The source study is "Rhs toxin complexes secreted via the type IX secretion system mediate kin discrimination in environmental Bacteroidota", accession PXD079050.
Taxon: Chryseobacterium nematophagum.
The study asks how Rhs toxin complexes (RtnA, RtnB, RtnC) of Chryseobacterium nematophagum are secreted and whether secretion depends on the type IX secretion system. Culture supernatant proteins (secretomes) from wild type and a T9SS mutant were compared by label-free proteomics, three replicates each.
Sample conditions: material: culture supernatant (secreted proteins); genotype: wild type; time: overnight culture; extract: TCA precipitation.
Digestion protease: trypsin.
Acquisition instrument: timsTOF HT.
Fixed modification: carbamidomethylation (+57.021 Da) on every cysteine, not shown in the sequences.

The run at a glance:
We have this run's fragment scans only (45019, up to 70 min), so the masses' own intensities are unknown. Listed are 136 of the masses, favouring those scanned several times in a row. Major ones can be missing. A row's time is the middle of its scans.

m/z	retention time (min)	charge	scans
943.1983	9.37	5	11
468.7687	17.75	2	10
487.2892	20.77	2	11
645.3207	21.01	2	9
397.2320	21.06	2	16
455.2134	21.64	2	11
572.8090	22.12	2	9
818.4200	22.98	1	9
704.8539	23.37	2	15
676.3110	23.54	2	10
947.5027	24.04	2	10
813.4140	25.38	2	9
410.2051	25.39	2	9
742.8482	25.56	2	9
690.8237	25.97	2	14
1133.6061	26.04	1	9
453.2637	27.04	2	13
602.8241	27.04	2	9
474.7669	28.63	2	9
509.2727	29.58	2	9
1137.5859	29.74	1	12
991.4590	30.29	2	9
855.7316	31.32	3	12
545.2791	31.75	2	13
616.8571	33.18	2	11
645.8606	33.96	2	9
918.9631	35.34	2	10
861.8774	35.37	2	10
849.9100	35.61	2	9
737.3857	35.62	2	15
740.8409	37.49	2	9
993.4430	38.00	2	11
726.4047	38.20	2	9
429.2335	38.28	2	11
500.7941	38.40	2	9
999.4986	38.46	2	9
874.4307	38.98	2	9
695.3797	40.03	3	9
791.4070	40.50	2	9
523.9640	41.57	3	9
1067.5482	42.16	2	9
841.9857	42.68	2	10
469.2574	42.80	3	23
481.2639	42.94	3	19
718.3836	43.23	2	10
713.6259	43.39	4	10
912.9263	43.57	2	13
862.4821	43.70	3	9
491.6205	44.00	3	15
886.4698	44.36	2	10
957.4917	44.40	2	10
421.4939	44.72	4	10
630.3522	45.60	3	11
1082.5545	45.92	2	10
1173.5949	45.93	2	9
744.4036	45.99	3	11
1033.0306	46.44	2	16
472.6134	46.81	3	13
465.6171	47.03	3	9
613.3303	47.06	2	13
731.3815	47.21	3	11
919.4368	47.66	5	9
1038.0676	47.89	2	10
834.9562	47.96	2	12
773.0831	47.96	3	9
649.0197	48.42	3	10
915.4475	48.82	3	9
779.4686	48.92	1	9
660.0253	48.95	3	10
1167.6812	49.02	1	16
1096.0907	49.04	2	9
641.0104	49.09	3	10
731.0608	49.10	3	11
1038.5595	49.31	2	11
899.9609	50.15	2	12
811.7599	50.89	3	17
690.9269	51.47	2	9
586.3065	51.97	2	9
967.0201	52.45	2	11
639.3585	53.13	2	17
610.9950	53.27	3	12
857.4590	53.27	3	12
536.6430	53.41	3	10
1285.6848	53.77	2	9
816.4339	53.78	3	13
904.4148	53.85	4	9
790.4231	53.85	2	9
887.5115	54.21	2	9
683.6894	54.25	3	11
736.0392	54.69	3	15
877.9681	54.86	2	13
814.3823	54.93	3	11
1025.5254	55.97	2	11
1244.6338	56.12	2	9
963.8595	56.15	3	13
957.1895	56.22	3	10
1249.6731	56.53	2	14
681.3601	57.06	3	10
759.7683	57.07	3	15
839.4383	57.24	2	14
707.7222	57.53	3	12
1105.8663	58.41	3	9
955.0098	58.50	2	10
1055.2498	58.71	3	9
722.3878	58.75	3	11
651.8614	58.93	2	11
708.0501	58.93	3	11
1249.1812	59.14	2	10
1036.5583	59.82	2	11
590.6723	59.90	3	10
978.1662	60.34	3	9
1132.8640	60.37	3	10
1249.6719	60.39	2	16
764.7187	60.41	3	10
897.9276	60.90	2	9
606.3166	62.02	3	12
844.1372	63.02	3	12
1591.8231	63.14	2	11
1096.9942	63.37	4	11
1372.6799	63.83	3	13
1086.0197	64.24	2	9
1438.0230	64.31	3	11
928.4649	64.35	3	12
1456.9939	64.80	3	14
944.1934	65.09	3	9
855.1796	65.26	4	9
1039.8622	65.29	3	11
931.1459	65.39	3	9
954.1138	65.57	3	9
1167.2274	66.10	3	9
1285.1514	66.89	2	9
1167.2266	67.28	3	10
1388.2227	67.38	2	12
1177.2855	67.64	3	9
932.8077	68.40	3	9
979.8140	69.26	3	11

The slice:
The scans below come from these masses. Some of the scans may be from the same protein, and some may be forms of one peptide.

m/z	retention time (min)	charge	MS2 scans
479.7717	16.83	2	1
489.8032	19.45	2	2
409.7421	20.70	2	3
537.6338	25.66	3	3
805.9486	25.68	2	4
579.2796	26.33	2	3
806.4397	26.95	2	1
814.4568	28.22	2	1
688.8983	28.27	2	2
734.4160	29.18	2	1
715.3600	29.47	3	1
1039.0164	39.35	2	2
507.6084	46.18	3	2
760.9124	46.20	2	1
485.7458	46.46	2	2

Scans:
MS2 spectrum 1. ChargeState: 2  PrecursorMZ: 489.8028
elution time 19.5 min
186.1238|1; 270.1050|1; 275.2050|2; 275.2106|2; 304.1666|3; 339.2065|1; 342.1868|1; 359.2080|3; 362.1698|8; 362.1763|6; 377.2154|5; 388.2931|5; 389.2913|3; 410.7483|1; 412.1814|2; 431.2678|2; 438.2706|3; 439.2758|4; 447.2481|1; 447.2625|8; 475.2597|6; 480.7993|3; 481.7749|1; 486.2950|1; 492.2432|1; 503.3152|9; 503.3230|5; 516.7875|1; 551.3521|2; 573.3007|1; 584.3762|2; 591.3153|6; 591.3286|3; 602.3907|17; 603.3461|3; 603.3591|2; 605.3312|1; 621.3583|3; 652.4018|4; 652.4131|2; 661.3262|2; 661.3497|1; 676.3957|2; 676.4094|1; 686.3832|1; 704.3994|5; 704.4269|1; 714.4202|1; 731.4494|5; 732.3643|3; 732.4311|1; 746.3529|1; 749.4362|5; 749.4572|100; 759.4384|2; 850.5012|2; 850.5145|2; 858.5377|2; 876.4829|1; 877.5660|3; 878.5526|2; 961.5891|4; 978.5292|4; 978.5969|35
Sequence: TKFVDIKK
Reliability: very strong
Source protein: Uncharacterized protein (D1632_00015, A0A3M7LF57)
Identified fragments:
749.4572: y6
978.5969: parent
602.3907: y5
503.3152: y4
362.1698: FVD internal
591.3153: b5
475.2597: FVDI internal
377.2154: b3
388.2931: y3
731.4494: y6-H2O
704.3994: b6
439.2758: y7 2+
359.2080: b3-H2O
480.7993: parent-H2O 2+
877.5660: y7
584.3762: y5-H2O
275.2050: y2
486.2950: y4-NH3
686.3832: b6-H2O
573.3007: b5-H2O
732.4311: y6-NH3
676.4094: a6

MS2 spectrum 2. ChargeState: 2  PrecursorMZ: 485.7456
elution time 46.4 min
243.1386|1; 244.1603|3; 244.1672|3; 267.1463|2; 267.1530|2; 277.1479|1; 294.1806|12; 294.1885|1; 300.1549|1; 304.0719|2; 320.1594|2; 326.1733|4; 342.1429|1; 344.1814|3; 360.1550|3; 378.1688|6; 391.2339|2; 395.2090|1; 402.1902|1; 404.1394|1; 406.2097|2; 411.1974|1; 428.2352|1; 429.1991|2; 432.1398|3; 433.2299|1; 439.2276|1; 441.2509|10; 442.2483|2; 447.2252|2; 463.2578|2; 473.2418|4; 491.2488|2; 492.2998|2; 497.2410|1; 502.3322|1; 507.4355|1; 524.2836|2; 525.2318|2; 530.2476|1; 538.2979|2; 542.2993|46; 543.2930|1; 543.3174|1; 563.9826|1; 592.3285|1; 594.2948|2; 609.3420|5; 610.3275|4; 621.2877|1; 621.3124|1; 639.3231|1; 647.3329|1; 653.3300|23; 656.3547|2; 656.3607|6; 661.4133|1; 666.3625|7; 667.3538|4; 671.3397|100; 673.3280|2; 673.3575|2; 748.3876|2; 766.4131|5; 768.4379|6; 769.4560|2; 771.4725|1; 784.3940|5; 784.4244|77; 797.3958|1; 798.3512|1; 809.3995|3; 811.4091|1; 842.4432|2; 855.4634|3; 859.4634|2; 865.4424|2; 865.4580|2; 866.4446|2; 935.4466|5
Sequence: DALETFFK
Reliability: very strong
Source protein: Uncharacterized protein (D1632_00015, A0A3M7LF57)
Identified fragments:
671.3397: y5
784.4244: y6
542.2993: y4
653.3300: y5-H2O
294.1806: y2
441.2509: y3
378.1688: ETF internal
766.4131: y6-H2O
326.1733: LET-H2O internal
344.1814: LET internal
855.4634: y7
360.1550: ETF-H2O internal
491.2488: LETF internal
525.2318: ETFF internal
524.2836: y4-H2O
429.1991: b4
300.1549: b3
428.2352: y7 2+
530.2476: b5

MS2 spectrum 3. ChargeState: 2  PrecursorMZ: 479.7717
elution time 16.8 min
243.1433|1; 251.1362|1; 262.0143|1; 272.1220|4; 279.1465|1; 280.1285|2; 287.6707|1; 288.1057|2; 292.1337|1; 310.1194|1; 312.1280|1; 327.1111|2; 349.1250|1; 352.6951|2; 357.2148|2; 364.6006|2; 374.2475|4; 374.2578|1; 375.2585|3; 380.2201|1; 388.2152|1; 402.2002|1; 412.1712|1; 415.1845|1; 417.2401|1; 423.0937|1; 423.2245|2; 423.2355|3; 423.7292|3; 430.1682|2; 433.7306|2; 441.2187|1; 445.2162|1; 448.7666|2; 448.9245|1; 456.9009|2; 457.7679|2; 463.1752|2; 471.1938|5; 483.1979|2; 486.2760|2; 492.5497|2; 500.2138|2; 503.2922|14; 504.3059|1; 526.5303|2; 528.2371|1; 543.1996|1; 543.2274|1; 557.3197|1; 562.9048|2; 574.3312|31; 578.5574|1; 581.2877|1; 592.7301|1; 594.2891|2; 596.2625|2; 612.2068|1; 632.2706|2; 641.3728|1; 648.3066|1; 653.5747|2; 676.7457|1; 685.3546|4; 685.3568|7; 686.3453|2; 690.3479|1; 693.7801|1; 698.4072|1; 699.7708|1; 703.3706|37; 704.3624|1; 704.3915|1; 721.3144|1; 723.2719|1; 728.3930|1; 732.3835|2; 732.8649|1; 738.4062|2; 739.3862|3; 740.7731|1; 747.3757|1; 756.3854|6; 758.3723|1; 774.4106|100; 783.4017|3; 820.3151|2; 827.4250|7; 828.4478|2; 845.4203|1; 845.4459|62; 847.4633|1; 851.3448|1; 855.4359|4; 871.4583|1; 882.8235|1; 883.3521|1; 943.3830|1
Sequence: IAAEAEAKR
Reliability: very strong
Source protein: Peptidase M23 (D1632_04430, A0A3M7LFY4)
Identified fragments:
774.4106: y7
845.4459: y8
703.3706: y6
574.3312: y5
503.2922: y4
827.4250: y8-H2O
685.3568: y6-H2O
756.3854: y7-H2O
374.2475: y3
272.1220: AAE internal
423.2245: y8 2+
686.3453: y6-NH3
243.1433: y4-H2O 2+
287.6707: y5 2+

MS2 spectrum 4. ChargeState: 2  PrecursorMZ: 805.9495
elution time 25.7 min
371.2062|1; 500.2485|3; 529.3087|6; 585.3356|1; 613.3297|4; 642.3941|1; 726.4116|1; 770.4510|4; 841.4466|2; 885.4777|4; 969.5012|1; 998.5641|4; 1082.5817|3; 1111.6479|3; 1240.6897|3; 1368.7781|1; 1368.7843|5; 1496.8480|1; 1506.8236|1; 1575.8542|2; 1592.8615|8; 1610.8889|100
Sequence: NQKEIIDQIPEKR
Reliability: very strong
Source protein: Uncharacterized protein (D1632_00015, A0A3M7LF57)
Identified fragments:
1610.8889: parent
529.3087: y4
1368.7843: y11
885.4777: y7
770.4510: y6
613.3297: b5
998.5641: y8
500.2485: b4
1082.5817: b9
1111.6479: y9
1240.6897: y10
841.4466: b7
726.4116: b6
642.3941: y5
1496.8480: y12
371.2062: b3
585.3356: a5
969.5012: b8

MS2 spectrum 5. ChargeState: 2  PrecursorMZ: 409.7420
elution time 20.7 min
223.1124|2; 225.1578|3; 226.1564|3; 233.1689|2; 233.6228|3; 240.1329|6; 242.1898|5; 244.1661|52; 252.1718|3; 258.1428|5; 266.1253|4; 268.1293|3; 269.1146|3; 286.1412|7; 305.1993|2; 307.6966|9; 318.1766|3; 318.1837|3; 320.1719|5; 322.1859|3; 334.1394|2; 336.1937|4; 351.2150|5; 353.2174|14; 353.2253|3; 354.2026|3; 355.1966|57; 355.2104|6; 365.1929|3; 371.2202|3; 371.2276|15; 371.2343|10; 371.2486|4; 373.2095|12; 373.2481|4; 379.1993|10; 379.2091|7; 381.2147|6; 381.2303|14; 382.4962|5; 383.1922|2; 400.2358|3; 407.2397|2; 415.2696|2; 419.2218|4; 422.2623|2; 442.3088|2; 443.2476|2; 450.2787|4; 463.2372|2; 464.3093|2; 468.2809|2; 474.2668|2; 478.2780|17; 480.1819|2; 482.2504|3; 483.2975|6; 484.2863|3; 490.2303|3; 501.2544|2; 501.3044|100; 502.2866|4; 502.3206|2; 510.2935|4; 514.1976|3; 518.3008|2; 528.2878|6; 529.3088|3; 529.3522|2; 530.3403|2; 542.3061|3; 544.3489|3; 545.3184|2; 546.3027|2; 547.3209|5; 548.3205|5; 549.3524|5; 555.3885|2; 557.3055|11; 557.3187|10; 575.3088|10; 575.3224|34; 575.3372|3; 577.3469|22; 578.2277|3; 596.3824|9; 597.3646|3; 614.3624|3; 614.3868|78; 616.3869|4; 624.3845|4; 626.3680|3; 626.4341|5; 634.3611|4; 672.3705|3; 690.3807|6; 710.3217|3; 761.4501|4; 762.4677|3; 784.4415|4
Sequence: GFIKEPK
Reliability: very strong
Source protein: Uncharacterized protein (D1632_00015, A0A3M7LF57)
Identified fragments:
501.3044: y4
614.3868: y5
355.1966: y3-H2O
244.1661: y2
575.3224: b5
371.2276: IKE internal
353.2174: IKE-H2O internal
381.2303: y6 2+
373.2095: y3
557.3055: b5-H2O
596.3824: y5-H2O
307.6966: y5 2+
240.1329: KE-H2O internal
483.2975: y4-H2O
258.1428: KE internal
547.3209: a5
761.4501: y6
672.3705: b6
318.1837: b3
484.2863: y4-NH3
597.3646: y5-NH3
226.1564: y2-H2O
468.2809: IKEP internal
518.3008: FIKE internal

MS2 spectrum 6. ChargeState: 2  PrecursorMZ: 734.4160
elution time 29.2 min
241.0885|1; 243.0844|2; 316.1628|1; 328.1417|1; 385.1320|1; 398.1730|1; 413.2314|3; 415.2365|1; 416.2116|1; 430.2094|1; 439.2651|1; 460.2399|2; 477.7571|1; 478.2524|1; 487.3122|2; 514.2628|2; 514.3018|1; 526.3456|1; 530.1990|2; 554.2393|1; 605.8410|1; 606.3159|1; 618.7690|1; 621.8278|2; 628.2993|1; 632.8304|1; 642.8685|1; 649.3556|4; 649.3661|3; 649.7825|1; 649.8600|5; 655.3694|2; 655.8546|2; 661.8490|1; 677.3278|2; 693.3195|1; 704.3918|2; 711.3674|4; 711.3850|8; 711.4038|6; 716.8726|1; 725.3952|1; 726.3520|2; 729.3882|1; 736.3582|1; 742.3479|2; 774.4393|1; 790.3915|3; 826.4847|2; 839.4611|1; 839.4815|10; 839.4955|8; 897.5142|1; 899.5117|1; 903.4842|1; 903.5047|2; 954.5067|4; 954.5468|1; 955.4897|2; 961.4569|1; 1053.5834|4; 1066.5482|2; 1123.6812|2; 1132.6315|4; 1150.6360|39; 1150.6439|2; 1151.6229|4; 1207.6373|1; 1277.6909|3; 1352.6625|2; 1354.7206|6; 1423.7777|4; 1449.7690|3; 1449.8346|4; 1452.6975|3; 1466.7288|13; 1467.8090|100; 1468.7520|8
Sequence: LGFPVDKGQITHR
Reliability: very strong
Source protein: Peptidase M23 (D1632_04430, A0A3M7LFY4)
Identified fragments:
1467.8090: parent
1150.6360: y10
839.4815: y7
711.3850: y6
1354.7206: y12
649.8600: y11 2+ isotope
649.3556: y11 2+
954.5067: y8
1053.5834: y9
1132.6315: y10-H2O
413.2314: y3
477.7571: y8 2+
514.3018: b5
415.2365: b4
725.3952: parent-H2O 2+

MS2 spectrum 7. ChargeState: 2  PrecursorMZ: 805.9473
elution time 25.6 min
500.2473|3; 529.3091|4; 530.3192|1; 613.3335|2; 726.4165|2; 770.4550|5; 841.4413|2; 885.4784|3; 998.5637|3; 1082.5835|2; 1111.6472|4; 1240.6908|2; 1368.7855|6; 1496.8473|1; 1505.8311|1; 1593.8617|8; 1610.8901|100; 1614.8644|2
Same precursor as scan 4 and at about the same time. The peaks in common include scan 4's y4, y6, y7, y8, y9, y10, y11 and y12.
Sequence: NQKEIIDQIPEKR
Reliability: very strong
Source protein: Uncharacterized protein (D1632_00015, A0A3M7LF57)
Identified fragments:
1610.8901: parent
1368.7855: y11
770.4550: y6
529.3091: y4
1111.6472: y9
998.5637: y8
500.2473: b4
885.4784: y7
1082.5835: b9
1240.6908: y10
613.3335: b5
841.4413: b7
726.4165: b6
1496.8473: y12

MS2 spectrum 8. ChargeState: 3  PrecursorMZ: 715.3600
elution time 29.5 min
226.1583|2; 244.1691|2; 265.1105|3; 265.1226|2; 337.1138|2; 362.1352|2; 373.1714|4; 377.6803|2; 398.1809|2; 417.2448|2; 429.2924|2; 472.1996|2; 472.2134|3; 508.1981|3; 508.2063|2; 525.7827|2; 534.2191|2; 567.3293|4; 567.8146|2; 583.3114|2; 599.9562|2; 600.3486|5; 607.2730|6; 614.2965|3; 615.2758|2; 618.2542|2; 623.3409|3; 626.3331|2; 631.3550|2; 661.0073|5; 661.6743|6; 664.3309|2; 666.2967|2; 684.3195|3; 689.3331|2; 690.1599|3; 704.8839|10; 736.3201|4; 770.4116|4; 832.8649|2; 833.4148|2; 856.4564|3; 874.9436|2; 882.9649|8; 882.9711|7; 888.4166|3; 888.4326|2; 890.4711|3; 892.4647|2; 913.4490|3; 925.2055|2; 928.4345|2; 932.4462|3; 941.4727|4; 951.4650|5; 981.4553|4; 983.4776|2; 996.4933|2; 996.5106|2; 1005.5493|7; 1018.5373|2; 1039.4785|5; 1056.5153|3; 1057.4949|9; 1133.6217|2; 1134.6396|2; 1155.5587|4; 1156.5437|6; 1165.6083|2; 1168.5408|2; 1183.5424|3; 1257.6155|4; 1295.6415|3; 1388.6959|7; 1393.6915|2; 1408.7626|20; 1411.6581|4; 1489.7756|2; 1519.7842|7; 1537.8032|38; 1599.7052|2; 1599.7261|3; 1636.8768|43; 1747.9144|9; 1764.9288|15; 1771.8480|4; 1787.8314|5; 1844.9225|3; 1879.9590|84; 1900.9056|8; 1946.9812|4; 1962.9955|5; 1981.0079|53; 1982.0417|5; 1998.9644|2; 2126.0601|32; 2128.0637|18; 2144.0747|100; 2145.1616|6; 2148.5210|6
Sequence: YTDQVEFQKGDKNYALPK
Reliability: very strong
Source protein: Uncharacterized protein (D1632_00015, A0A3M7LF57)
Identified fragments:
2144.0747: parent
1879.9590: y16
1981.0079: y17
1636.8768: y14
1537.8032: y13
1408.7626: y12
1764.9288: y15
704.8839: y12 2+
1747.9144: y15-NH3
1900.9056: b16
882.9649: y15 2+
1519.7842: y13-H2O
1005.5493: y9
607.2730: b5
1962.9955: y17-H2O
1787.8314: b15
661.0073: y17 3+
736.3201: b6
567.3293: y10 2+
362.1352: b3-H2O
244.1691: y2
265.1226: b2
1133.6217: y10
508.2063: b4
631.3550: y11 2+
417.2448: y7 2+

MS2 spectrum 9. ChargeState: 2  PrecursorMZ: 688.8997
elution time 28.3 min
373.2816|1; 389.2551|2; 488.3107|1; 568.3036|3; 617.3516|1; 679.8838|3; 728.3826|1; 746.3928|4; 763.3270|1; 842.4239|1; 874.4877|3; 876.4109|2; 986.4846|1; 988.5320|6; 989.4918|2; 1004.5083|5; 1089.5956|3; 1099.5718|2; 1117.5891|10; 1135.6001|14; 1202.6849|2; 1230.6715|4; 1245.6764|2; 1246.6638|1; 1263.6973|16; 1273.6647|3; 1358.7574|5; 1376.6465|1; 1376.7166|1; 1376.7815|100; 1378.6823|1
Sequence: IKFNKEEDLIK
Reliability: very strong
Source protein: Uncharacterized protein (D1632_00015, A0A3M7LF57)
Identified fragments:
1376.7815: parent
1263.6973: y10
1135.6001: y9
1117.5891: b9
988.5320: y8
1004.5083: b8
1230.6715: b10
746.3928: y6
568.3036: y9 2+
874.4877: y7
1089.5956: a9
679.8838: parent-H2O 2+
1245.6764: y10-H2O
1202.6849: a10
1099.5718: b9-H2O
389.2551: b3
488.3107: y4
728.3826: y6-H2O
617.3516: y5
1246.6638: y10-NH3
373.2816: y3

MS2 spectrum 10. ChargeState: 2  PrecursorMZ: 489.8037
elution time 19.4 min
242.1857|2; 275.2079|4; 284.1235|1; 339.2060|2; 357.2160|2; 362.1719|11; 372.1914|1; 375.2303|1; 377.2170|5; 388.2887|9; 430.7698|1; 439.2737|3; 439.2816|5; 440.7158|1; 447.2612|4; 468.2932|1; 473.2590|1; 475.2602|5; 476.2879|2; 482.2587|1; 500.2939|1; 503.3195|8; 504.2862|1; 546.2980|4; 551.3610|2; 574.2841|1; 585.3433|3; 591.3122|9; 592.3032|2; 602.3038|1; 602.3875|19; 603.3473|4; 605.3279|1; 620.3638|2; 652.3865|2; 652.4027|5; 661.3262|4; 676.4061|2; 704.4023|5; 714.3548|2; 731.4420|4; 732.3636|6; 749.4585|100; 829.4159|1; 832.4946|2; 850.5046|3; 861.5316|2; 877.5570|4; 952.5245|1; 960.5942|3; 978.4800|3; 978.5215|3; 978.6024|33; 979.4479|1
Same precursor as scan 1 and at about the same time. Recurring here: that scan's b6, y2, y3, y4, y5, y6, y7 and y7 2+.
Sequence: TKFVDIKK
Reliability: very strong
Source protein: Uncharacterized protein (D1632_00015, A0A3M7LF57)
Identified fragments:
749.4585: y6
978.6024: parent
602.3875: y5
362.1719: FVD internal
388.2887: y3
591.3122: b5
503.3195: y4
439.2816: y7 2+
704.4023: b6
377.2170: b3
275.2079: y2
731.4420: y6-H2O
877.5570: y7
242.1857: IK internal
676.4061: a6
357.2160: DIK internal
832.4946: b7
476.2879: b4
430.7698: y7-NH3 2+
375.2303: y6 2+
574.2841: b5-NH3

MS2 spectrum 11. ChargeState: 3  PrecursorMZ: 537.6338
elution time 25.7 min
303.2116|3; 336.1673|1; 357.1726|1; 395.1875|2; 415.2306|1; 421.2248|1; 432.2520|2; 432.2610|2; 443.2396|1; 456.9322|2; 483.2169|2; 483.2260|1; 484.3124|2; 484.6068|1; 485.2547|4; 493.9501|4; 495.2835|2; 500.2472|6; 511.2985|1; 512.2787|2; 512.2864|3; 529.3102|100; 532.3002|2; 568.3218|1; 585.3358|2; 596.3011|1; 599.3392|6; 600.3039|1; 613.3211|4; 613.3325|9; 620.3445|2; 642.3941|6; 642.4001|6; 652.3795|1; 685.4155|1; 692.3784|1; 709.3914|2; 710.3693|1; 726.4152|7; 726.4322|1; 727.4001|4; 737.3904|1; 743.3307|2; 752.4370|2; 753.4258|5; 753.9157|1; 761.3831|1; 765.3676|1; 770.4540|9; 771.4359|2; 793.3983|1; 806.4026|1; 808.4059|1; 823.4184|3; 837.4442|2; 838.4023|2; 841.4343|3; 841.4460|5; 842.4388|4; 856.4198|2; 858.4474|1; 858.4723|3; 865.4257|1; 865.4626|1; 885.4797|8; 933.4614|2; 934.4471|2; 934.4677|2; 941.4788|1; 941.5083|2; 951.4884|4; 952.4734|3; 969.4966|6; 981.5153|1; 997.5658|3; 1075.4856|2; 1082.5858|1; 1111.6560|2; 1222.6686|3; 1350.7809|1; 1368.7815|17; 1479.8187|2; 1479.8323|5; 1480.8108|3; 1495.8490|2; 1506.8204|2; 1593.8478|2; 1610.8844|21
Same neutral mass as scan 7, in a different charge state and at about the same time. Shared peaks include that scan's b6, b7, b9, y4, y6, y7, y9 and y11.
Sequence: NQKEIIDQIPEKR
Reliability: very strong
Source protein: Uncharacterized protein (D1632_00015, A0A3M7LF57)
Identified fragments:
529.3102: y4
1610.8844: parent
1368.7815: y11
613.3325: b5
770.4540: y6
885.4797: y7
726.4152: b6
642.3941: y5
969.4966: b8
500.2472: b4
753.4258: y6-NH3
841.4460: b7
485.2547: b8 2+
951.4884: b8-H2O
303.2116: y2
952.4734: b8-NH3
1480.8108: y12-NH3 isotope
512.2864: y4-NH3
1479.8187: y12-NH3
1111.6560: y9
752.4370: y6-H2O
709.3914: b6-NH3
432.2610: y3
456.9322: y11 3+
484.3124: KEII internal
483.2169: b4-NH3
585.3358: a5
941.5083: a8
1350.7809: y11-H2O
596.3011: b5-NH3
421.2248: b7 2+
511.2985: y4-H2O
1082.5858: b9
443.2396: y7 2+
415.2306: y3-NH3

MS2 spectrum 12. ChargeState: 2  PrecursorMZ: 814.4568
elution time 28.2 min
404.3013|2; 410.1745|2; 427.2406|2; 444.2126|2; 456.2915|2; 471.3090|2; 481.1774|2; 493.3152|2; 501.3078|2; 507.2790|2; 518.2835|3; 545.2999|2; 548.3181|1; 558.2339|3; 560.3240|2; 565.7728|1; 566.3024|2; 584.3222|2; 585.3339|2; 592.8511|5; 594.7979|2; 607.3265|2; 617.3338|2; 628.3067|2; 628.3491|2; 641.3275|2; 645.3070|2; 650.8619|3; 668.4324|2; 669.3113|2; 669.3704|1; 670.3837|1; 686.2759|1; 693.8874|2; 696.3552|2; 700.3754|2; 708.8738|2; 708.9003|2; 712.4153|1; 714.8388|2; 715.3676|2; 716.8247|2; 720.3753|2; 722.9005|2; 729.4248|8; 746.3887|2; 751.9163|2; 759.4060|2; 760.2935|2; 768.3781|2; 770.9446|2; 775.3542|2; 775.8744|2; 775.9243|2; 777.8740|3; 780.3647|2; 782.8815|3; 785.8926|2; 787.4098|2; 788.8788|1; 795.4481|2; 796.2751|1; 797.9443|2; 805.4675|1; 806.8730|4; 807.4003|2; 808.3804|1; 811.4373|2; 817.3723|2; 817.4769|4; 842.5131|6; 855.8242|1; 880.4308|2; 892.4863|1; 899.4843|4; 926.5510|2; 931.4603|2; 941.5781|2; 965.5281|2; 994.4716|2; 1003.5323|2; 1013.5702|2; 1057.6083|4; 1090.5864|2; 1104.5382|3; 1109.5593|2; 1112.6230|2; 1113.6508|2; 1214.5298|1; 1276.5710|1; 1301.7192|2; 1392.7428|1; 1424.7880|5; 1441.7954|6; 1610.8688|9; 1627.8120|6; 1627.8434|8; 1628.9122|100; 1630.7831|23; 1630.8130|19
Sequence: SVQEKDVLLVNQQK
Reliability: strong
Source protein: Peptidase M23 (D1632_04430, A0A3M7LFY4)
Identified fragments:
729.4248: y6
1441.7954: y12
842.5131: y7
1424.7880: y12-NH3
592.8511: y10 2+
899.4843: b8
669.3113: b6-H2O
770.9446: y13 2+
444.2126: b4
768.3781: b7-H2O
941.5781: y8

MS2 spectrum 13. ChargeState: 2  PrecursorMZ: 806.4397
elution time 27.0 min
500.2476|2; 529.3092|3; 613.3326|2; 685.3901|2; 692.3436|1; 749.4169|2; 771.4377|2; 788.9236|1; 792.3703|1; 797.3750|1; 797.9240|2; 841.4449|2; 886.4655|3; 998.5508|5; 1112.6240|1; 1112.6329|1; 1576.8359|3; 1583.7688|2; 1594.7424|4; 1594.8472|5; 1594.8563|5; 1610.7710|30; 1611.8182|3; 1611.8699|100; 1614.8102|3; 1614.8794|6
Against scan 4, the neutral mass is about 0.98 Da heavier. Shared peaks include scan 4's b4, b5, b7 and y4. Shifted by that mass: scan 4's y6 to 771.4377, y7 to 886.4655, y9 to 1112.6329.
Sequence: NQKEIIDQ[Deamidated]IPEKR
Reliability: strong
Source protein: Uncharacterized protein (D1632_00015, A0A3M7LF57)
Identified fragments:
1611.8699: parent
529.3092: y4
886.4655: y7
797.9240: parent-NH3 2+
613.3326: b5
841.4449: b7
685.3901: y11 2+
749.4169: y12 2+
771.4377: y6
500.2476: b4
1112.6329: y9

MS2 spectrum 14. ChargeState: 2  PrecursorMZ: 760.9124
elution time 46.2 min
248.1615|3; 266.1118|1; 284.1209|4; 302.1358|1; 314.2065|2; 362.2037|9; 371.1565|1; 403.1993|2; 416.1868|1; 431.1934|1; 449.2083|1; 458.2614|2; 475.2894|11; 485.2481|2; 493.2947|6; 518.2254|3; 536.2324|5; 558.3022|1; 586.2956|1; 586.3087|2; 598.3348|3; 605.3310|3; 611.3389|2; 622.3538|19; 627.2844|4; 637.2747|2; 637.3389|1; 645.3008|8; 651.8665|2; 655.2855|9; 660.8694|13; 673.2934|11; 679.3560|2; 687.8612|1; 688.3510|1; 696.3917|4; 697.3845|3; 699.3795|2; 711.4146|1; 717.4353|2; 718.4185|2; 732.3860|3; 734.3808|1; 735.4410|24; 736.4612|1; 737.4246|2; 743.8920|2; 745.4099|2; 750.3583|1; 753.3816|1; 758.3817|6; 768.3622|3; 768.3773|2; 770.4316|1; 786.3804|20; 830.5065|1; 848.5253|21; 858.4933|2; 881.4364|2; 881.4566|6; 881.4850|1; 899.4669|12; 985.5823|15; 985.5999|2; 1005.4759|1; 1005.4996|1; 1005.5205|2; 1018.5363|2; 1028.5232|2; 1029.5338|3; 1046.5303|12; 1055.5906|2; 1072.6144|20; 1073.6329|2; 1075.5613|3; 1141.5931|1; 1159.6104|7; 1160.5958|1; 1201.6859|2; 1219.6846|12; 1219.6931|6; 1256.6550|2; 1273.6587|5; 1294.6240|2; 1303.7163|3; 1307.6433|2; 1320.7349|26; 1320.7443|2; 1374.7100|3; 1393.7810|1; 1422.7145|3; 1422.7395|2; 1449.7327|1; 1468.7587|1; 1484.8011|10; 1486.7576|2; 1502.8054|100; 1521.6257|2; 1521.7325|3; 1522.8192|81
Sequence: EATFSHILFLNTK
Reliability: very strong
Source protein: Uncharacterized protein (D1632_00015, A0A3M7LF57)
Identified fragments:
1320.7349: y11
735.4410: y6
848.5253: y7
1072.6144: y9
786.3804: b7
622.3538: y5
985.5823: y8
660.8694: y11 2+
899.4669: b8
1219.6846: y10
1046.5303: b9
475.2894: y4
673.2934: b6
655.2855: b6-H2O
362.2037: y3
645.3008: a6
1159.6104: b10
881.4566: b8-H2O
493.2947: y8 2+
758.3817: a7
1273.6587: b11
536.2324: b5
696.3917: y12 2+
284.1209: b3-H2O
518.2254: b5-H2O
1374.7100: b12
1303.7163: y11-NH3
248.1615: y2
768.3622: b7-H2O
605.3310: y5-NH3
651.8665: y11-H2O 2+
1055.5906: y9-NH3
717.4353: y6-H2O
718.4185: y6-NH3
485.2481: FSHI internal
1018.5363: a9
1028.5232: b9-H2O
458.2614: y4-NH3
1201.6859: y10-H2O
431.1934: b4-H2O
449.2083: b4
637.3389: b11 2+
830.5065: y7-H2O
302.1358: b3
687.8612: b12 2+
1141.5931: b10-H2O

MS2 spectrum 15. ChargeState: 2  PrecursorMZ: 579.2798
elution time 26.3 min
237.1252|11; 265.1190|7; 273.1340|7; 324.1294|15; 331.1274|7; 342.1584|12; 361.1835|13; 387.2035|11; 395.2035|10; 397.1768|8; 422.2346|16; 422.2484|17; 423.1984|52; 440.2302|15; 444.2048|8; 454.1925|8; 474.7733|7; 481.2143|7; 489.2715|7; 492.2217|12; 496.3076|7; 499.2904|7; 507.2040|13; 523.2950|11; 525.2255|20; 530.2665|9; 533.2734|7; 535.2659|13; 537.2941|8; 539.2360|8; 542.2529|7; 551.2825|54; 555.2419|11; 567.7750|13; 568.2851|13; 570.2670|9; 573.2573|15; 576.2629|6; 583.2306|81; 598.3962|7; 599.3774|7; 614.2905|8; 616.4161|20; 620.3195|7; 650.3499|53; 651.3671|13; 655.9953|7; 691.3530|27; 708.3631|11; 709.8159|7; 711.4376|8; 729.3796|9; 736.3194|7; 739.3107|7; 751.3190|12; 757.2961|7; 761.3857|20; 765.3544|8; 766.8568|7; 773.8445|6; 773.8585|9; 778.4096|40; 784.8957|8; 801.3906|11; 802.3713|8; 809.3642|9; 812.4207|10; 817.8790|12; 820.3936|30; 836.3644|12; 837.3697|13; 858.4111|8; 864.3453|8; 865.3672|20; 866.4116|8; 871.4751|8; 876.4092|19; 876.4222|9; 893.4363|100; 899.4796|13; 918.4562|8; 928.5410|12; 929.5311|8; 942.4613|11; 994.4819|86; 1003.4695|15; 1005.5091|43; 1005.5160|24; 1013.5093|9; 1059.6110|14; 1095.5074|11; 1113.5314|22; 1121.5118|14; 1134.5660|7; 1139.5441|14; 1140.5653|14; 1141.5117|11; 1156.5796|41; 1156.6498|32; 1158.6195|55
Against scan 8, the neutral mass is about 986.51 Da lighter. Recurring here: scan 8's b2 and b6. Moved by the same mass: scan 8's y13 to 551.2825 (y4 here), y14 to 650.3499 (y5 here), y15 to 778.4096 (y6 here), y16 to 893.4363 (y7 here), y17 to 994.4819 (y8 here).
Sequence: YTDQVEFQK
Reliability: very strong
Source protein: Uncharacterized protein (D1632_00015, A0A3M7LF57)
Identified fragments:
893.4363: y7
994.4819: y8
551.2825: y4
650.3499: y5
778.4096: y6
761.3857: y6-NH3
865.3672: b7-H2O
876.4092: y7-NH3
422.2346: y3
237.1252: a2
570.2670: parent-H2O 2+
533.2734: y4-H2O
736.3194: b6
265.1190: b2

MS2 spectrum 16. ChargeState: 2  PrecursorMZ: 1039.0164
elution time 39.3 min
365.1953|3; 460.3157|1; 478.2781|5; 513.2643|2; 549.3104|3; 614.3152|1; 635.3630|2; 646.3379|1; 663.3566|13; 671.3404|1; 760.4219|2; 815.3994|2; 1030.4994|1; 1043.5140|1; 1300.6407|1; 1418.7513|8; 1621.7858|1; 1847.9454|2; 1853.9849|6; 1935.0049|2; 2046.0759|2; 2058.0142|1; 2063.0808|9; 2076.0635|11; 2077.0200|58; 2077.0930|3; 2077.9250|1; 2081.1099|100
Sequence: NN[Deamidated]GLLTYDEIKGSPYYTK
Reliability: moderate
Competing matches: N[Deamidated]NGLLTYDEIKGSPYYTK - very weak
The site of the modification is ambiguous.
Source protein: Uncharacterized protein (D1632_00015, A0A3M7LF57)
Identified fragments (top candidate):
2077.0200: parent
815.3994: y7
1847.9454: y16
513.2643: b5
1030.4994: parent-NH3 2+
671.3404: y5
614.3152: b6
1300.6407: y11

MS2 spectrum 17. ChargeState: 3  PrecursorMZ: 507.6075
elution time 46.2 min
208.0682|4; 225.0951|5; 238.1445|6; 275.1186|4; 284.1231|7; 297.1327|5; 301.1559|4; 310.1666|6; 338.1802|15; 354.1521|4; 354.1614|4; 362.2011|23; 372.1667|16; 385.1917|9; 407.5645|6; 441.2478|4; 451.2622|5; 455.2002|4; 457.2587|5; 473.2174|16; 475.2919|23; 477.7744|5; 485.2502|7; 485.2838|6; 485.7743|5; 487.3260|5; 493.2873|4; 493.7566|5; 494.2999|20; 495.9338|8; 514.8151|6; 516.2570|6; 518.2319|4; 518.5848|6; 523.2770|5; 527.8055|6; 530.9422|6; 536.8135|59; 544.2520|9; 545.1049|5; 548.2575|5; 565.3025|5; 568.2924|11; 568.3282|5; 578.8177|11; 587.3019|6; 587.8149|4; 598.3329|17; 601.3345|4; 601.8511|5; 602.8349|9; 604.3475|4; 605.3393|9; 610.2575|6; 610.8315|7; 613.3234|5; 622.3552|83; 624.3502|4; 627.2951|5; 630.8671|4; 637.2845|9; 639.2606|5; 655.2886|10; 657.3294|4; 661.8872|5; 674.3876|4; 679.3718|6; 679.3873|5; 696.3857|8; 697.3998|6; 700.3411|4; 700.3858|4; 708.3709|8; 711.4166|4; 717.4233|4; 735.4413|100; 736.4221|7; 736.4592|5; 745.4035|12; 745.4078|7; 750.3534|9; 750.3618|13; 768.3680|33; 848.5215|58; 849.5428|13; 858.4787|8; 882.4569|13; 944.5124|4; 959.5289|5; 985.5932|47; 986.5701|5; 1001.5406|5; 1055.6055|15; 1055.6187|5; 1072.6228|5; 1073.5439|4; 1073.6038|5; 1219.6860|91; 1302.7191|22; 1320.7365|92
The same neutral mass as scan 14, at another charge and at about the same time. Shared peaks include scan 14's y6, y7, y8, y8 2+, y9, y10, y11 and y12 2+.
Sequence: EATFSHILFLNTK
Reliability: very strong
Source protein: Uncharacterized protein (D1632_00015, A0A3M7LF57)
Identified fragments:
735.4413: y6
1320.7365: y11
1219.6860: y10
622.3552: y5
536.8135: y9 2+
848.5215: y7
985.5932: y8
768.3680: b7-H2O
362.2011: y3
475.2919: y4
1302.7191: y11-H2O
473.2174: TFSH internal
372.1667: FSH internal
338.1802: SHI internal
1055.6055: y9-NH3
655.2886: b6-H2O
605.3393: y5-NH3
696.3857: y12 2+
485.2502: FSHI internal
284.1231: b3-H2O
238.1445: y4 2+
527.8055: y9-H2O 2+
1072.6228: y9
487.3260: ILFL internal
601.3345: y10-H2O 2+
717.4233: y6-H2O
493.2873: y8 2+
604.3475: y5-H2O
518.2319: b5-H2O

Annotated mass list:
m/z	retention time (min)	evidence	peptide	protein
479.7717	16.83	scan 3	IAAEAEAKR	Peptidase M23 (A0A3M7LFY4)
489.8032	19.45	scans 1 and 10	TKFVDIKK	Uncharacterized protein (A0A3M7LF57)
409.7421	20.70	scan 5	GFIKEPK	Uncharacterized protein (A0A3M7LF57)
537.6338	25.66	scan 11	NQKEIIDQIPEKR	Uncharacterized protein (A0A3M7LF57)
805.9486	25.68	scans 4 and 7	NQKEIIDQIPEKR	Uncharacterized protein (A0A3M7LF57)
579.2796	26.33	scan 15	YTDQVEFQK	Uncharacterized protein (A0A3M7LF57)
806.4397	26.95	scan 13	NQKEIIDQ[Deamidated]IPEKR	Uncharacterized protein (A0A3M7LF57)
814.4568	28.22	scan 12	SVQEKDVLLVNQQK	Peptidase M23 (A0A3M7LFY4)
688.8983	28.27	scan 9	IKFNKEEDLIK	Uncharacterized protein (A0A3M7LF57)
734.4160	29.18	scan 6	LGFPVDKGQITHR	Peptidase M23 (A0A3M7LFY4)
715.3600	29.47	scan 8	YTDQVEFQKGDKNYALPK	Uncharacterized protein (A0A3M7LF57)
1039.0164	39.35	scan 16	NN[Deamidated]GLLTYDEIKGSPYYTK (site uncertain)	Uncharacterized protein (A0A3M7LF57)
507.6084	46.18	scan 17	EATFSHILFLNTK	Uncharacterized protein (A0A3M7LF57)
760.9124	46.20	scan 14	EATFSHILFLNTK	Uncharacterized protein (A0A3M7LF57)
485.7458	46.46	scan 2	DALETFFK	Uncharacterized protein (A0A3M7LF57)

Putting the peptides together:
- Scans 1, 2, 4, 5, 7, 8, 9, 10, 11, 13, 14, 15, 16 and 17: 9 peptides of Uncharacterized protein (D1632_00015, A0A3M7LF57). These scans cover residues 47-64, 85-115, 147-154, 181-208 and 212-222 of its 230 residues.
- Scans 3, 6 and 12: 3 peptides of Peptidase M23 (D1632_04430, A0A3M7LFY4). These scans cover residues 173-186, 286-294 and 393-405 of its 518 residues.